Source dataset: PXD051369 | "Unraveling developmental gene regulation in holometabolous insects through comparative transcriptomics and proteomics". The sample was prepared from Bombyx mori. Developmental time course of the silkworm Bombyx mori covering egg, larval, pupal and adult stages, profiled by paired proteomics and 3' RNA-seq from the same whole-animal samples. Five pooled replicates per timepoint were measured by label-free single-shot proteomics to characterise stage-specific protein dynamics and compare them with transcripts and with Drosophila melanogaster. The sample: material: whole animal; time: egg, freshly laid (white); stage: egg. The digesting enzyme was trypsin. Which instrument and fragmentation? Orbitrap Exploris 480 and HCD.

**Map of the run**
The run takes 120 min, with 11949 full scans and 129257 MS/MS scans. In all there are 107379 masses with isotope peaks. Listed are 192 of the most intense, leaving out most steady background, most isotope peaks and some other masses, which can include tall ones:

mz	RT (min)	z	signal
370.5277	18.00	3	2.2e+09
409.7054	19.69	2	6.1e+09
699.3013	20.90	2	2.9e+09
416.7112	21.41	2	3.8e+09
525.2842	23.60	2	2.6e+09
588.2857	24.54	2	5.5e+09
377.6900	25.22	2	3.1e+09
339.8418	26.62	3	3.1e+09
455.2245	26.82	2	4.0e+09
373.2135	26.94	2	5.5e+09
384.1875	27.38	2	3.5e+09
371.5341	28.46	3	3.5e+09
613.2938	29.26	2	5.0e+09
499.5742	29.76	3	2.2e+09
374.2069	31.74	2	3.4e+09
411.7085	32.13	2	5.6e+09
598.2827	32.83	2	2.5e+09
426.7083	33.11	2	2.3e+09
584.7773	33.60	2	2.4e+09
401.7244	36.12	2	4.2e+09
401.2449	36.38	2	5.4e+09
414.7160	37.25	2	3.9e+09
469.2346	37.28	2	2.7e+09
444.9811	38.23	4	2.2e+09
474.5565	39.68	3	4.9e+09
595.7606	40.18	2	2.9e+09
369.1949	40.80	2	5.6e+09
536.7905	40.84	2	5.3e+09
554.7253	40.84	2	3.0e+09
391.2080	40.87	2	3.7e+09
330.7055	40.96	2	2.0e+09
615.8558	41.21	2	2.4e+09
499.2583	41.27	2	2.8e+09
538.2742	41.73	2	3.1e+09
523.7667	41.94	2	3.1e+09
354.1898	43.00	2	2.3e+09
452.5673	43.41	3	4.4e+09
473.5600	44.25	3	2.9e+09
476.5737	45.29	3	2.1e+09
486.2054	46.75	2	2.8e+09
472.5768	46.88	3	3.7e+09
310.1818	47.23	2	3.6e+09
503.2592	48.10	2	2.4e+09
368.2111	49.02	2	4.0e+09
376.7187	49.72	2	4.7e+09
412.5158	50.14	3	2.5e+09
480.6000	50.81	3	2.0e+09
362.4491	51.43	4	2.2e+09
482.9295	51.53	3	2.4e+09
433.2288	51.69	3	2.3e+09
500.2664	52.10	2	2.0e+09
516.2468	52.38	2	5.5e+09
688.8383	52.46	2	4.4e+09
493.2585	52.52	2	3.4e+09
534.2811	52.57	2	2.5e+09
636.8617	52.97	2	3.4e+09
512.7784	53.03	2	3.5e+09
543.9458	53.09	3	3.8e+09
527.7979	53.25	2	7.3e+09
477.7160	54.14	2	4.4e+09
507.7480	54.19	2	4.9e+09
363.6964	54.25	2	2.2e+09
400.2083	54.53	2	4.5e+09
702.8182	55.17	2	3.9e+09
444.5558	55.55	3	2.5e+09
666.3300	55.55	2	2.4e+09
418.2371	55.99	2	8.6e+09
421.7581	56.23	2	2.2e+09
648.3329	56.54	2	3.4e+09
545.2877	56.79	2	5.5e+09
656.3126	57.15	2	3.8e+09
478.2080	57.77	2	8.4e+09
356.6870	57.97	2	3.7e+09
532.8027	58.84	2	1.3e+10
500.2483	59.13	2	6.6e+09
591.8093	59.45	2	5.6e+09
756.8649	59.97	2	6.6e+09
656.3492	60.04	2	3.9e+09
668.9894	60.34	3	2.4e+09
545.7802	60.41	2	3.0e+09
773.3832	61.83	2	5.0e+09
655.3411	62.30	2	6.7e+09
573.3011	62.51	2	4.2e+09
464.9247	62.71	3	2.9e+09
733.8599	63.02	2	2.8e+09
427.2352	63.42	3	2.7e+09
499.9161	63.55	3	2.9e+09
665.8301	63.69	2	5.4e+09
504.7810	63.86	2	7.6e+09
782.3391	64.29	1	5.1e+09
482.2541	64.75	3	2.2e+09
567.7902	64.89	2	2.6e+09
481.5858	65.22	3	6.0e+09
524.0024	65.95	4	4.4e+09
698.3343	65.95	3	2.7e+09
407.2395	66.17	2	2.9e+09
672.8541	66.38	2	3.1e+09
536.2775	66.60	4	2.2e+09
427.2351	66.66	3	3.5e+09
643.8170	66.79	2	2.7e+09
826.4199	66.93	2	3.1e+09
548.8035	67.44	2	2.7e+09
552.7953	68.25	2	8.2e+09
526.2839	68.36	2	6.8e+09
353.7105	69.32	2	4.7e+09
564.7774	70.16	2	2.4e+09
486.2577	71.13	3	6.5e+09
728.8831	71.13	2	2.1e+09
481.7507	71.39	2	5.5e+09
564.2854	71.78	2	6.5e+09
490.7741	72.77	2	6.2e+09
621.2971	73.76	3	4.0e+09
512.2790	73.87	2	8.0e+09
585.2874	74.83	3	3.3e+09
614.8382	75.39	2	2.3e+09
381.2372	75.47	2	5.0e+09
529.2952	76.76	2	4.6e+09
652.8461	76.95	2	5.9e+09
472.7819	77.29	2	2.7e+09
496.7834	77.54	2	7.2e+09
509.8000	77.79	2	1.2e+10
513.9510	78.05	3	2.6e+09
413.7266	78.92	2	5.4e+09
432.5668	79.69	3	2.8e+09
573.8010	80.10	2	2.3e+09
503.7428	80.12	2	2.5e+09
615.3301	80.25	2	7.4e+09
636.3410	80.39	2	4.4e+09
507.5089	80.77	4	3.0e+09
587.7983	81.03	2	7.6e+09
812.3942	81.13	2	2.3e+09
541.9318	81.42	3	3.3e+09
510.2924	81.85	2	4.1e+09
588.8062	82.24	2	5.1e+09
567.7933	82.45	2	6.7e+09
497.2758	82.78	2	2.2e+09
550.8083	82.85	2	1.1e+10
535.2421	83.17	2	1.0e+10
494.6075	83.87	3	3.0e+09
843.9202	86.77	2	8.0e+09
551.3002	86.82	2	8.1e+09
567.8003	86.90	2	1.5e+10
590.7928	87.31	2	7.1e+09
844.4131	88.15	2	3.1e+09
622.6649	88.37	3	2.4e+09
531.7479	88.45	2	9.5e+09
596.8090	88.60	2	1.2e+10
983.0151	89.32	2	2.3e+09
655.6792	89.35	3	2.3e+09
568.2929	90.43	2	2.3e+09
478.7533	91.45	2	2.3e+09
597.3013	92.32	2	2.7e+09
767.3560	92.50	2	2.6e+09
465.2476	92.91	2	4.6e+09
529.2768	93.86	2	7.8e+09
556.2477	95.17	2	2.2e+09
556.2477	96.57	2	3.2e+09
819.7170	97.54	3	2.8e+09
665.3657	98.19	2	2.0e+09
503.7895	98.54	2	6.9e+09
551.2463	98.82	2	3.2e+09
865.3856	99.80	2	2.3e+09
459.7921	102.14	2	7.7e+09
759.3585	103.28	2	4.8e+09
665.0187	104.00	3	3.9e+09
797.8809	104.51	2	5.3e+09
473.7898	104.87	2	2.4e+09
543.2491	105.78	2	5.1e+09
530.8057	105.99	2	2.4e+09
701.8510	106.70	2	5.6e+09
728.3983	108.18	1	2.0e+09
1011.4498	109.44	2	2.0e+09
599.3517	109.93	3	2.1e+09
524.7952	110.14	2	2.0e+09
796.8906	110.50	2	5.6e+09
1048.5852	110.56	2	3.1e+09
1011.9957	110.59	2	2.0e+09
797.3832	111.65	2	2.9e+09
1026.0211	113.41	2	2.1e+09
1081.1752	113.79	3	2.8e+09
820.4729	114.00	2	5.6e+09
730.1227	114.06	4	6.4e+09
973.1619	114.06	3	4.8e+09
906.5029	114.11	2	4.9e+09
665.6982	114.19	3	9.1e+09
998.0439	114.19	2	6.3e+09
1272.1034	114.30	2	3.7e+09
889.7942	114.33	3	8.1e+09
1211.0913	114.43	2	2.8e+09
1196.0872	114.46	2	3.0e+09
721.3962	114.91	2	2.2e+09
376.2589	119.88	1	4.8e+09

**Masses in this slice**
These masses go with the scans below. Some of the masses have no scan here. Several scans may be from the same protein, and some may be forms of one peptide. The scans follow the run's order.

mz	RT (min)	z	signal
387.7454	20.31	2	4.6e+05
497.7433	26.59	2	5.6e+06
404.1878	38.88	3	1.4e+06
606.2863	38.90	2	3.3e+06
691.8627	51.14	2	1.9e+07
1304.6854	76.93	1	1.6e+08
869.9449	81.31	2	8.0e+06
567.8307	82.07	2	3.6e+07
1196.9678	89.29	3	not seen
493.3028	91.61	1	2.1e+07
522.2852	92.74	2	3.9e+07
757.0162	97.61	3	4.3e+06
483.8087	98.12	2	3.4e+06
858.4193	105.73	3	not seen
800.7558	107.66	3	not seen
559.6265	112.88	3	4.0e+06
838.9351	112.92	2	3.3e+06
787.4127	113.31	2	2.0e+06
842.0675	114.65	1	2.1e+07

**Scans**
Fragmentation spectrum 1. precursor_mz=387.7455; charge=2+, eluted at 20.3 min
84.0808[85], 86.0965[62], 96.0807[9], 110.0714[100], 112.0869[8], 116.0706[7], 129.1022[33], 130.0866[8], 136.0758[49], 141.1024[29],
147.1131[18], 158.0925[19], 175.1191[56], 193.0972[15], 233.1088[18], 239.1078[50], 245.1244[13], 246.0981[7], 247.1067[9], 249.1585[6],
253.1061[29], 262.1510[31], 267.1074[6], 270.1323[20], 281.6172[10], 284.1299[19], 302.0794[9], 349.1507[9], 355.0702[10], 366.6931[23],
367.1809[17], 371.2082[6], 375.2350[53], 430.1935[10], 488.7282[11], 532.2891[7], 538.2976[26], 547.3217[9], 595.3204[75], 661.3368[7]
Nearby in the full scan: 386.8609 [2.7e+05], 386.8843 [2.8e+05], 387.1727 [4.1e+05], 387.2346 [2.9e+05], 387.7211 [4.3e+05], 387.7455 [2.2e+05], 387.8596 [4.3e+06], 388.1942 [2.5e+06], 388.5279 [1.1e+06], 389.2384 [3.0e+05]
Hits:
1. KVVSVSR, probability 45%
Annotated peaks:
175.1191 → y1 +R
262.1510 → y2 +S
547.3217 → y5 +VSV
158.0925 → y1-NH3
245.1244 → y2-NH3
84.0808 → K-NH3 immonium
112.0869 → R-NH3 immonium

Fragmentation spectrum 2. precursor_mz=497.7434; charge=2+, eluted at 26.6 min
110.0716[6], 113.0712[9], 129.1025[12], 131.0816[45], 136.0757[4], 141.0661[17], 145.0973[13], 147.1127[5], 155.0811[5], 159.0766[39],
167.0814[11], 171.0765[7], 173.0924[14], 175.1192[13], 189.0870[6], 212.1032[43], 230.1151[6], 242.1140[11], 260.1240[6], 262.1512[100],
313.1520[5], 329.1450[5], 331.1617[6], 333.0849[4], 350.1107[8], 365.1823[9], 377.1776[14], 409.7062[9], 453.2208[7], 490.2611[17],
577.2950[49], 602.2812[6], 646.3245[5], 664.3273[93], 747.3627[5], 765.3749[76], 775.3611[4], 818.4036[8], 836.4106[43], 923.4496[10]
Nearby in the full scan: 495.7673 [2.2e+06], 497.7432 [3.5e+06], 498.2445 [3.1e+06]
Hits:
1. ASATSSLDSR, probability 99%
Annotated peaks:
175.1192 → y1 +R
262.1512 → y2 +S
377.1776 → y3 +D
490.2611 → y4 +L
577.2950 → y5 +S
664.3273 → y6 +S
765.3749 → y7 +T
836.4106 → y8 +A
923.4496 → y9 +S
159.0766 → b2 +AS
230.1151 → b3 +A
331.1617 → b4 +T
747.3627 → y7-H2O
818.4036 → y8-H2O
409.7062 → y8-H2O 2+
453.2208 → y9-H2O 2+
141.0661 → b2-H2O
212.1032 → b3-H2O
313.1520 → b4-H2O
131.0816 → a2
145.0973 → int. AT-CO
155.0811 → int. AT-H2O
171.0765 → int. TS-H2O
173.0924 → int. AT
189.0870 → int. TS
242.1140 → int. SAT-H2O
260.1240 → int. SAT

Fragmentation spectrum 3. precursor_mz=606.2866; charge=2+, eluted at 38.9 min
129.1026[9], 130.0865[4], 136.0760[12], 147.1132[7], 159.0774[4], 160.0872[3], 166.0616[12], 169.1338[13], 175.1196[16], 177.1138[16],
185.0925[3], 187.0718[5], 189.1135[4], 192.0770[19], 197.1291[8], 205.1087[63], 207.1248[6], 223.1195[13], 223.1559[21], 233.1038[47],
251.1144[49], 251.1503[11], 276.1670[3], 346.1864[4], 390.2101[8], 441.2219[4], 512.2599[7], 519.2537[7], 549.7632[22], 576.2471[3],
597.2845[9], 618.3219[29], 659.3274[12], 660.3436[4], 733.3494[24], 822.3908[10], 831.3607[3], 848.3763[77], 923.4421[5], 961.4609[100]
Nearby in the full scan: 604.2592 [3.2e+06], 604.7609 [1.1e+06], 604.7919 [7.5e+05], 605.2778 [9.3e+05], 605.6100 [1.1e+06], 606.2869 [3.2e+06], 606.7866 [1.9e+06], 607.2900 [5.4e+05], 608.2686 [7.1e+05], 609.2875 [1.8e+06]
Hits:
1. ADTTYFAHER picked at isotope +1, probability 90%
Annotated peaks:
175.1196 → y1 +R
441.2219 → y3 +HE
512.2599 → y4 +A
659.3274 → y5 +F
822.3908 → y6 +Y
923.4421 → y7 +T
187.0718 → b2 +AD
159.0774 → a2
136.0760 → Y immonium

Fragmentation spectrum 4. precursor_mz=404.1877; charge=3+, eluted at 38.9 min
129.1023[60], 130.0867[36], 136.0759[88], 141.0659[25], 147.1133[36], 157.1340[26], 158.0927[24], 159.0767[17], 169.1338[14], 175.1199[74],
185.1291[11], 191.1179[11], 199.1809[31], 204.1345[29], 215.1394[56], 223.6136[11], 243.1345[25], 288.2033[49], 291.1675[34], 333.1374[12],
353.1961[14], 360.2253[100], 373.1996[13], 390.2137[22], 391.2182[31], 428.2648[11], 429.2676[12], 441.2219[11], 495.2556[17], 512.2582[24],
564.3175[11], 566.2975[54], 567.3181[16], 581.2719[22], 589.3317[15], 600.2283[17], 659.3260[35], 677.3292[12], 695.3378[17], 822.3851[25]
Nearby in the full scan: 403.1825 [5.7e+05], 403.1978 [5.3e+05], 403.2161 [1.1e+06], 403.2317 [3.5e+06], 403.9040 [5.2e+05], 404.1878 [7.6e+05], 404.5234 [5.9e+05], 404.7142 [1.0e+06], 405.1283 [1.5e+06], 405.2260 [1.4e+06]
Hits:
1. ADTTYFAHER, probability 99%
Annotated peaks:
175.1199 → y1 +R
441.2219 → y3 +HE
512.2582 → y4 +A
659.3260 → y5 +F
822.3851 → y6 +Y
158.0927 → y1-NH3
159.0767 → a2
136.0759 → Y immonium

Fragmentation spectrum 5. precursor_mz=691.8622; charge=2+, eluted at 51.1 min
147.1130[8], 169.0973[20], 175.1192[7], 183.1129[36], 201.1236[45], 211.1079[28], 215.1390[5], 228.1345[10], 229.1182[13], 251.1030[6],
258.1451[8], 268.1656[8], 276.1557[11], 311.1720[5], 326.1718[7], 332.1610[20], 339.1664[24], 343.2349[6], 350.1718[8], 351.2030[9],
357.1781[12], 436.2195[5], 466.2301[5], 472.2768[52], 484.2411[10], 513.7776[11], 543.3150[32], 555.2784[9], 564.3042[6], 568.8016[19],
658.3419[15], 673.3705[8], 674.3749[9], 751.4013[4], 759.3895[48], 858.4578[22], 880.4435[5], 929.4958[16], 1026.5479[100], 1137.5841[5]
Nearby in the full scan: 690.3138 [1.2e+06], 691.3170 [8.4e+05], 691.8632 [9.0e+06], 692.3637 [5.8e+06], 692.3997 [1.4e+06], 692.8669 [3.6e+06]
Hits:
1. EVQPAVTDAPVEK, probability 99%
Annotated peaks:
147.1130 → y1 +K
276.1557 → y2 +E
472.2768 → y4 +PV
543.3150 → y5 +A
658.3419 → y6 +D
759.3895 → y7 +T
858.4578 → y8 +V
929.4958 → y9 +A
1026.5479 → y10 +P
513.7776 → y10 2+
229.1182 → b2 +EV
357.1781 → b3 +Q
258.1451 → y2-H2O
1137.5841 → y11-NH3
568.8016 → y11-H2O 2+
211.1079 → b2-H2O
339.1664 → b3-H2O
436.2195 → b4-H2O
201.1236 → a2
169.0973 → int. PA
228.1345 → int. VQ
268.1656 → int. PAV
326.1718 → int. PVE
484.2411 → int. PAVTD
555.2784 → int. PAVTDA

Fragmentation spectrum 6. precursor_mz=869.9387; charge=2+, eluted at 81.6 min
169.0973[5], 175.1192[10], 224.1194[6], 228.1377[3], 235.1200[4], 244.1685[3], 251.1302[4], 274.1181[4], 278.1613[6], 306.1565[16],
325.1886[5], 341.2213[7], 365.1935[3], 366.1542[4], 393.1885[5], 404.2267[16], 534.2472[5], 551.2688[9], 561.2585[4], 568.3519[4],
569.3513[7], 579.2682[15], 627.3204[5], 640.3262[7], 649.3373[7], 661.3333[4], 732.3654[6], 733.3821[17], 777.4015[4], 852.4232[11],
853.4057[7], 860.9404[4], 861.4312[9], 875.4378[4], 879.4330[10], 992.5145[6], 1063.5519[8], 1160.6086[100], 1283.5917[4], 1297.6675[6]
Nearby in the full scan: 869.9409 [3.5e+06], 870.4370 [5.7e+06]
Hits:
1. WSPAHPALFAAADAASR, probability 99%
Annotated peaks:
175.1192 → y1 +R
404.2267 → y4 +AAS
661.3333 → y7 +AAD
732.3654 → y8 +A
879.4330 → y9 +F
992.5145 → y10 +L
1063.5519 → y11 +A
1160.6086 → y12 +P
1297.6675 → y13 +H
649.3373 → y13 2+
733.3821 → y15 2+ +PA
274.1181 → b2 +WS
579.2682 → b5 +PAH
640.3262 → y13-H2O 2+
561.2585 → b5-H2O
860.9404 → precursor-H2O 2+
861.4312 → precursor-NH3 2+
169.0973 → int. PA
235.1200 → int. HP
306.1565 → int. PAH
393.1885 → int. SPAH

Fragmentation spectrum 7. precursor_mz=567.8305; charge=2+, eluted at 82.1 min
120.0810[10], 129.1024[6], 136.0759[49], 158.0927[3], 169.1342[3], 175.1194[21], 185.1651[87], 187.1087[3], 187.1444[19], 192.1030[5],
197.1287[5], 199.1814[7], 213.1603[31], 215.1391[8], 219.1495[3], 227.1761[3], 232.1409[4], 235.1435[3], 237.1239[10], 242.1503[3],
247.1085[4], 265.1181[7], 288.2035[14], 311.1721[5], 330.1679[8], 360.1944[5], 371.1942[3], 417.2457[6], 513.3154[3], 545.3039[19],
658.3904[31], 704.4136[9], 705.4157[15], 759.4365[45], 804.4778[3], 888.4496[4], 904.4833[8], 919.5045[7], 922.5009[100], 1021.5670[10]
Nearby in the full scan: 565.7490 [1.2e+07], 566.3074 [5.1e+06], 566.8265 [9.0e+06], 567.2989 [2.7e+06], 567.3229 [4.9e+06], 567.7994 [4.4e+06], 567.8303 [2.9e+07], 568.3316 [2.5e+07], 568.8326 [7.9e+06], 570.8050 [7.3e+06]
Hits:
1. LVYTLQELR, probability 99%
Annotated peaks:
175.1194 → y1 +R
288.2035 → y2 +L
417.2457 → y3 +E
545.3039 → y4 +Q
658.3904 → y5 +L
759.4365 → y6 +T
922.5009 → y7 +Y
1021.5670 → y8 +V
213.1603 → b2 +LV
158.0927 → y1-NH3
904.4833 → y7-H2O
185.1651 → a2
187.1444 → int. TL-CO
197.1287 → int. TL-H2O
215.1391 → int. TL
237.1239 → int. YT-CO
242.1503 → int. LQ
247.1085 → int. YT-H2O
265.1181 → int. YT
371.1942 → int. LQE
136.0759 → Y immonium

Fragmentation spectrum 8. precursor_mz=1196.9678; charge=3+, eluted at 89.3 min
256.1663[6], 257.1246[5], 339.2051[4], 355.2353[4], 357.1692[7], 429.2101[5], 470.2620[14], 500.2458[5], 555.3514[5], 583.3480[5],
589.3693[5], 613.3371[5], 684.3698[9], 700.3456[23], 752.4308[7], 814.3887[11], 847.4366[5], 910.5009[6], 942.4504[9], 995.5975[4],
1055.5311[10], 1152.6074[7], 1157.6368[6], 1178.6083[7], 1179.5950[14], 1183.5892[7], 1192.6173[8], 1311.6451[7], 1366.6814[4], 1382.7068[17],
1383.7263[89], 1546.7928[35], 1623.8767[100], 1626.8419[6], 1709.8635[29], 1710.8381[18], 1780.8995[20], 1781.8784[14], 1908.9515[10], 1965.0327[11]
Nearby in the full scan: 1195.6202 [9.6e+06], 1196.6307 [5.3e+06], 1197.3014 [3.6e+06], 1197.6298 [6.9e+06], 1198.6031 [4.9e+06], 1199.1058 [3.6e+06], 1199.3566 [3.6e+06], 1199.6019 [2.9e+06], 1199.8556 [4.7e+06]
Hits: no confident match

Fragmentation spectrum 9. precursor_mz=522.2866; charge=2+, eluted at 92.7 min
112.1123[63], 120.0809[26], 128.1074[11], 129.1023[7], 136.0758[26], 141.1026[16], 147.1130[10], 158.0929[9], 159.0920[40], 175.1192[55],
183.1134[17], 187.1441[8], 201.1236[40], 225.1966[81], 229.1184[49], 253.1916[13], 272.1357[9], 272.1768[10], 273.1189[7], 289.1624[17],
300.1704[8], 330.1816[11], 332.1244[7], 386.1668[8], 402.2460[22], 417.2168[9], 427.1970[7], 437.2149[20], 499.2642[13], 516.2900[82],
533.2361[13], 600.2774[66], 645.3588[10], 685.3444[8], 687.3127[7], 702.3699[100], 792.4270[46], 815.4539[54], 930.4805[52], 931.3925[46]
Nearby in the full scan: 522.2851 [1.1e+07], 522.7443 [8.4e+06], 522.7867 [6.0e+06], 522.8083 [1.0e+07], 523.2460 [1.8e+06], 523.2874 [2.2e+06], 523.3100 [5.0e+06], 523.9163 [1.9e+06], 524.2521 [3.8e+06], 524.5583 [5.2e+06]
Hits:
1. LDLWNLNR, probability 99%
Annotated peaks:
175.1192 → y1 +R
289.1624 → y2 +N
402.2460 → y3 +L
516.2900 → y4 +N
702.3699 → y5 +W
815.4539 → y6 +L
930.4805 → y7 +D
229.1184 → b2 +LD
158.0929 → y1-NH3
272.1357 → y2-NH3
499.2642 → y4-NH3
685.3444 → y5-NH3
201.1236 → a2
272.1768 → int. LW-CO
300.1704 → int. LW
159.0920 → W immonium

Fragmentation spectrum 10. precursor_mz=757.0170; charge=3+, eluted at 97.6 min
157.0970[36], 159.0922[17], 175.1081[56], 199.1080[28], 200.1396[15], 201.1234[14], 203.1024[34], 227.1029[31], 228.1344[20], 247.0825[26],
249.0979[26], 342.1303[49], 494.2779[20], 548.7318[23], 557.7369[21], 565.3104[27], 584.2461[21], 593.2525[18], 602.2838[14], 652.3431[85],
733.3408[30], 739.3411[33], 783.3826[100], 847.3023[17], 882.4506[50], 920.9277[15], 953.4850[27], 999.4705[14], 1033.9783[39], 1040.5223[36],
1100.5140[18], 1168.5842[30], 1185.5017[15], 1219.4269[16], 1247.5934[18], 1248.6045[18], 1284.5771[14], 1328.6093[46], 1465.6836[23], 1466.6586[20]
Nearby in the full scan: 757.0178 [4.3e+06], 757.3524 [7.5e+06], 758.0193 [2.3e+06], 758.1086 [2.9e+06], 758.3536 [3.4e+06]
Hits:
1. TTPEDIFHC(cam)QSAVMSATFAR, probability 99%
Annotated peaks:
494.2779 → y4
565.3104 → y5 +A
652.3431 → y6 +S
783.3826 → y7 +M
882.4506 → y8 +V
953.4850 → y9 +A
1040.5223 → y10 +S
1168.5842 → y11 +Q
1328.6093 → y12 +C(cam)
1465.6836 → y13 +H
733.3408 → y13 2+
920.9277 → y16 2+ +DIF
1033.9783 → y18 2+ +PE
203.1024 → b2 +TT
175.1081 → a2
199.1080 → int. TP
227.1029 → int. PE
342.1303 → int. PED
602.2838 → int. PEDIF
739.3411 → int. PEDIFH

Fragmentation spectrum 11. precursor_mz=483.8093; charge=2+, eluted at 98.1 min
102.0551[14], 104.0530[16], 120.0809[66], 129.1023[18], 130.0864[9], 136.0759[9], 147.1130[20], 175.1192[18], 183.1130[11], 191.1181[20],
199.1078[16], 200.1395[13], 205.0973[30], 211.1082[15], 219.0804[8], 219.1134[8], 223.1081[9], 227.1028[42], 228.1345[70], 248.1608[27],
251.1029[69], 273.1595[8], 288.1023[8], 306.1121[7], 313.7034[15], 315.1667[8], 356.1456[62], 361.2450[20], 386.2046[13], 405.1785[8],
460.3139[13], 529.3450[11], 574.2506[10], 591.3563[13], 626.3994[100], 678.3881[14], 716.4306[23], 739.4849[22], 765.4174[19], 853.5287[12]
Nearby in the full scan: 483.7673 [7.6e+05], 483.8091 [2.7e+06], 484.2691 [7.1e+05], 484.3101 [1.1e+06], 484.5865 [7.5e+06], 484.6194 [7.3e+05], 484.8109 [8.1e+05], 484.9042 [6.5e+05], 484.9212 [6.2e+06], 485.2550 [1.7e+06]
Hits:
1. LNLPQLLR, probability 99%
Annotated peaks:
175.1192 → y1 +R
529.3450 → y4 +QLL
626.3994 → y5 +P
313.7034 → y5 2+
739.4849 → y6 +L
853.5287 → y7 +N
228.1345 → b2 +LN
211.1082 → b2-NH3
200.1395 → a2
Likely co-fragmented peptide: FAPEEISSMVLTK/3 at m/z 484.59, with y1 147.1130, b2 219.1134, y2 248.1608, y3 361.2450, y4 460.3139, b5 574.2506, y5 591.3563, y6 678.3881, y7 765.4174

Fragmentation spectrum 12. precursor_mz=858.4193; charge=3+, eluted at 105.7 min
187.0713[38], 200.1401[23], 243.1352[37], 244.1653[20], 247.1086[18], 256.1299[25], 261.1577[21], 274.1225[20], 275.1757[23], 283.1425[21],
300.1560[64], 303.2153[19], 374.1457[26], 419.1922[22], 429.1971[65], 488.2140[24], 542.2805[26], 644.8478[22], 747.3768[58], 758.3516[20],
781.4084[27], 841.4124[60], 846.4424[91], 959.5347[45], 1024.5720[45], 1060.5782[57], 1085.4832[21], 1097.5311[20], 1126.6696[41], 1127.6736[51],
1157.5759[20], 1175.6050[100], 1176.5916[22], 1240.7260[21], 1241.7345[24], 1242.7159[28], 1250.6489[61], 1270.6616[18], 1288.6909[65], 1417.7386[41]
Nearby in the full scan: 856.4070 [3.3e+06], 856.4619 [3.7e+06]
Hits:
1. LC(cam)SWSLDMLSQPQETLELQHR picked at isotope +2, probability 45%
Annotated peaks:
1250.6489 → y10
274.1225 → b2 +LC(cam)
781.4084 → y13-NH3 2+
846.4424 → y14-H2O 2+
1097.5311 → y18-NH3 2+

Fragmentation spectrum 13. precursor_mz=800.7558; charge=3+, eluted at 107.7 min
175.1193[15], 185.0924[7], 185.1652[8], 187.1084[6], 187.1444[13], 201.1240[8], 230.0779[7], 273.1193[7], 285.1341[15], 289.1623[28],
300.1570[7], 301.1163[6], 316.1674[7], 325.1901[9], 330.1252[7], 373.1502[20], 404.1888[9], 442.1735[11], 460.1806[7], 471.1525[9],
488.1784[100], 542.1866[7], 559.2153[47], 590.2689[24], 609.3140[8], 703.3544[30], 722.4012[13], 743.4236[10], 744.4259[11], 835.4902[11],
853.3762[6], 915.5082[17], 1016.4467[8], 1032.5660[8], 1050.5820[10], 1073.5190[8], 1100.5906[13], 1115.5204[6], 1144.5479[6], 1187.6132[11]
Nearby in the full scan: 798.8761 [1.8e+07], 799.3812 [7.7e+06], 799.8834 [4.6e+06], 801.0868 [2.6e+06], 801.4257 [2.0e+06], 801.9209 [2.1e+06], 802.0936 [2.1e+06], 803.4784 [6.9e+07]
Hits:
1. FHPNLILGGTYSGQIVLWDNR, probability 99%
Annotated peaks:
175.1193 → y1 +R
289.1623 → y2 +N
404.1888 → y3 +D
590.2689 → y4 +W
703.3544 → y5 +L
915.5082 → y7 +IV
1100.5906 → y9 +GQ
1187.6132 → y10 +S
285.1341 → b2 +FH
609.3140 → b5 +PNL
722.4012 → b6 +I
835.4902 → b7 +L
1050.5820 → b10 +GGT
1032.5660 → b10-H2O
273.1193 → int. SGQ
325.1901 → int. PNL

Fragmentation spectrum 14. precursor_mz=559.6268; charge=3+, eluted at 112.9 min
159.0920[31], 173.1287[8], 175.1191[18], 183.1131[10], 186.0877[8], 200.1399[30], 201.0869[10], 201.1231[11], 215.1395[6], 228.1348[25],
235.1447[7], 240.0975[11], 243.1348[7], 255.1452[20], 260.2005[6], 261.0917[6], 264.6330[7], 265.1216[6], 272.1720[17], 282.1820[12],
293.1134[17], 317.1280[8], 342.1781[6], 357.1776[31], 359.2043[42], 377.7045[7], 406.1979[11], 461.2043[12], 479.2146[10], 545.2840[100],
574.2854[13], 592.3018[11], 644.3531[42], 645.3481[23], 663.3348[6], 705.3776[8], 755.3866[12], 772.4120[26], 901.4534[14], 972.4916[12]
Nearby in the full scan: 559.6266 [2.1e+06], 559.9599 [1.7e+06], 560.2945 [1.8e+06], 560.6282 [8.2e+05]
Hits:
1. ISVYELAEQVWSPR, probability 99%
Annotated peaks:
175.1191 → y1 +R
272.1720 → y2 +P
359.2043 → y3 +S
545.2840 → y4 +W
644.3531 → y5 +V
772.4120 → y6 +Q
901.4534 → y7 +E
972.4916 → y8 +A
201.1231 → b2 +IS
592.3018 → b5 +VYE
705.3776 → b6 +L
255.1452 → y2-NH3
342.1781 → y3-NH3
264.6330 → y4-NH3 2+
755.3866 → y6-NH3
377.7045 → y6-H2O 2+
183.1131 → b2-H2O
282.1820 → b3-H2O
574.2854 → b5-H2O
173.1287 → a2
200.1399 → int. QV-CO
201.0869 → int. AE
215.1395 → int. EL-CO
228.1348 → int. QV
243.1348 → int. EL
293.1134 → int. YE
357.1776 → int. EQV
406.1979 → int. YEL
479.2146 → int. SVYE
159.0920 → W immonium

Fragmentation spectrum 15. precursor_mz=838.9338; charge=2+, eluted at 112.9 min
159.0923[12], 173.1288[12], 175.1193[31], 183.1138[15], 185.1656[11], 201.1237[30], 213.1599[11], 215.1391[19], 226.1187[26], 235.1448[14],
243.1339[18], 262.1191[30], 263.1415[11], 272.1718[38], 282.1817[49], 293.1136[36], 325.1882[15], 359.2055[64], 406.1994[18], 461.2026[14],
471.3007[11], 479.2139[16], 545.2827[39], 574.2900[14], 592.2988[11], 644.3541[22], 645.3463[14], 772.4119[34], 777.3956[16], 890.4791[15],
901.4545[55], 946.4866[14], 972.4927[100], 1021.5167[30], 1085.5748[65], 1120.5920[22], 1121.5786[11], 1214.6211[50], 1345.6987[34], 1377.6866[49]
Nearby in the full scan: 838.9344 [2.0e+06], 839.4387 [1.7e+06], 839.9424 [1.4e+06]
Same neutral mass as scan 14, at another charge and at about the same time. Recurring here: scan 14's y1, y2, y3, y4, y5, y6, y7 and y8.
Hits:
1. ISVYELAEQVWSPR, probability 99%
Annotated peaks:
175.1193 → y1 +R
272.1718 → y2 +P
359.2055 → y3 +S
545.2827 → y4 +W
644.3541 → y5 +V
772.4119 → y6 +Q
901.4545 → y7 +E
972.4927 → y8 +A
1085.5748 → y9 +L
1214.6211 → y10 +E
1377.6866 → y11 +Y
201.1237 → b2 +IS
592.2988 → b5 +VYE
183.1138 → b2-H2O
282.1817 → b3-H2O
574.2900 → b5-H2O
173.1288 → a2
215.1391 → int. EL-CO
235.1448 → int. VY-CO
243.1339 → int. EL
263.1415 → int. VY
293.1136 → int. YE
406.1994 → int. YEL
479.2139 → int. SVYE
159.0923 → W immonium

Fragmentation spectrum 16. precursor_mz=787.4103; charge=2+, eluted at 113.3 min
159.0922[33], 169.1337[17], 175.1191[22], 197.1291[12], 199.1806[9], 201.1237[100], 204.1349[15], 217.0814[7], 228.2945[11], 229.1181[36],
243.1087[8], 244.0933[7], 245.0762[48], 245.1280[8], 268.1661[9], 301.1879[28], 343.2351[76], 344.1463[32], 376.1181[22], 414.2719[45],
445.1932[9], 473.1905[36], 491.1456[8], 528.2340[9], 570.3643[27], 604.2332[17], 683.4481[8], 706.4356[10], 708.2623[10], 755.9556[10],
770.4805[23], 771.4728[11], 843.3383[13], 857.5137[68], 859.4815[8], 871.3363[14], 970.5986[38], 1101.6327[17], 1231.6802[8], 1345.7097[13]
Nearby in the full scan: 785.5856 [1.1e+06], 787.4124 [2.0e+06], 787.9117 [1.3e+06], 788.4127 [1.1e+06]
Hits:
1. DIDEMLSSLGVAPVK, probability 99%
Annotated peaks:
343.2351 → y3 +PVK
414.2719 → y4 +A
570.3643 → y6 +GV
683.4481 → y7 +L
770.4805 → y8 +S
857.5137 → y9 +S
970.5986 → y10 +L
1101.6327 → y11 +M
1345.7097 → y13 +DE
229.1181 → b2 +DI
344.1463 → b3 +D
473.1905 → b4 +E
604.2332 → b5 +M
201.1237 → a2
445.1932 → a4
169.1337 → int. PV-CO
197.1291 → int. PV
217.0814 → int. DE-CO
245.0762 → int. DE
268.1661 → int. VAP
376.1181 → int. DEM

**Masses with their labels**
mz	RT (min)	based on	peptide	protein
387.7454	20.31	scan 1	KVVSVSR (only a guess)	Guanine nucleotide-binding protein-like 1 (A0A8R2LXV7), if the peptide is right
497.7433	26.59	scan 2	ASATSSLDSR	Cytoplasmic dynein 1 intermediate chain (A0A8R2LX95)
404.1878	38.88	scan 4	ADTTYFAHER	Guanine nucleotide-binding protein-like 1 (A0A8R2LXV7)
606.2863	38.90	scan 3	ADTTYFAHER picked at isotope +1	Guanine nucleotide-binding protein-like 1 (A0A8R2LXV7)
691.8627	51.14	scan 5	EVQPAVTDAPVEK	Cytoplasmic dynein 1 intermediate chain (A0A8R2LX95)
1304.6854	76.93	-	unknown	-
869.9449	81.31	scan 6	WSPAHPALFAAADAASR	Cytoplasmic dynein 1 intermediate chain (A0A8R2LX95)
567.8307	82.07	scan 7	LVYTLQELR	Cytoplasmic dynein 1 intermediate chain (A0A8R2LX95)
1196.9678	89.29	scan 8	unknown	-
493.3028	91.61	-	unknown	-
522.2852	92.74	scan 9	LDLWNLNR	Cytoplasmic dynein 1 intermediate chain (A0A8R2LX95)
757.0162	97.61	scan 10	TTPEDIFHC(cam)QSAVMSATFAR	Cytoplasmic dynein 1 intermediate chain (A0A8R2LX95)
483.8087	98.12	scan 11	LNLPQLLR	Guanine nucleotide-binding protein-like 1 (A0A8R2LXV7)
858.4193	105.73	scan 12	LC(cam)SWSLDMLSQPQETLELQHR picked at isotope +2 (only a guess)	Cytoplasmic dynein 1 intermediate chain (A0A8R2LX95), if the peptide is right
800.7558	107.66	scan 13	FHPNLILGGTYSGQIVLWDNR	Cytoplasmic dynein 1 intermediate chain (A0A8R2LX95)
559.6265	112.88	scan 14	ISVYELAEQVWSPR	Cytoplasmic dynein 1 intermediate chain (A0A8R2LX95)
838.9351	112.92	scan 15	ISVYELAEQVWSPR	Cytoplasmic dynein 1 intermediate chain (A0A8R2LX95)
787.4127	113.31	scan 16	DIDEMLSSLGVAPVK	Cytoplasmic dynein 1 intermediate chain (A0A8R2LX95)
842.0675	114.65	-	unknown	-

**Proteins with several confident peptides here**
- Scans 2, 5, 6, 7, 9, 10, 13, 14, 15 and 16: 9 peptides of Cytoplasmic dynein 1 intermediate chain (101741734, A0A8R2LX95). These scans cover residues 41-50, 52-66, 226-238, 370-410, 579-603, 641-654 and 661-669 of its 697 residues. Scan 12 may belong here too.
- Scans 3, 4 and 11: 2 peptides of Guanine nucleotide-binding protein-like 1 (A0A8R2LXV7). These scans cover residues 311-320 and 416-423 of its 557 residues. Scan 1 may belong here too.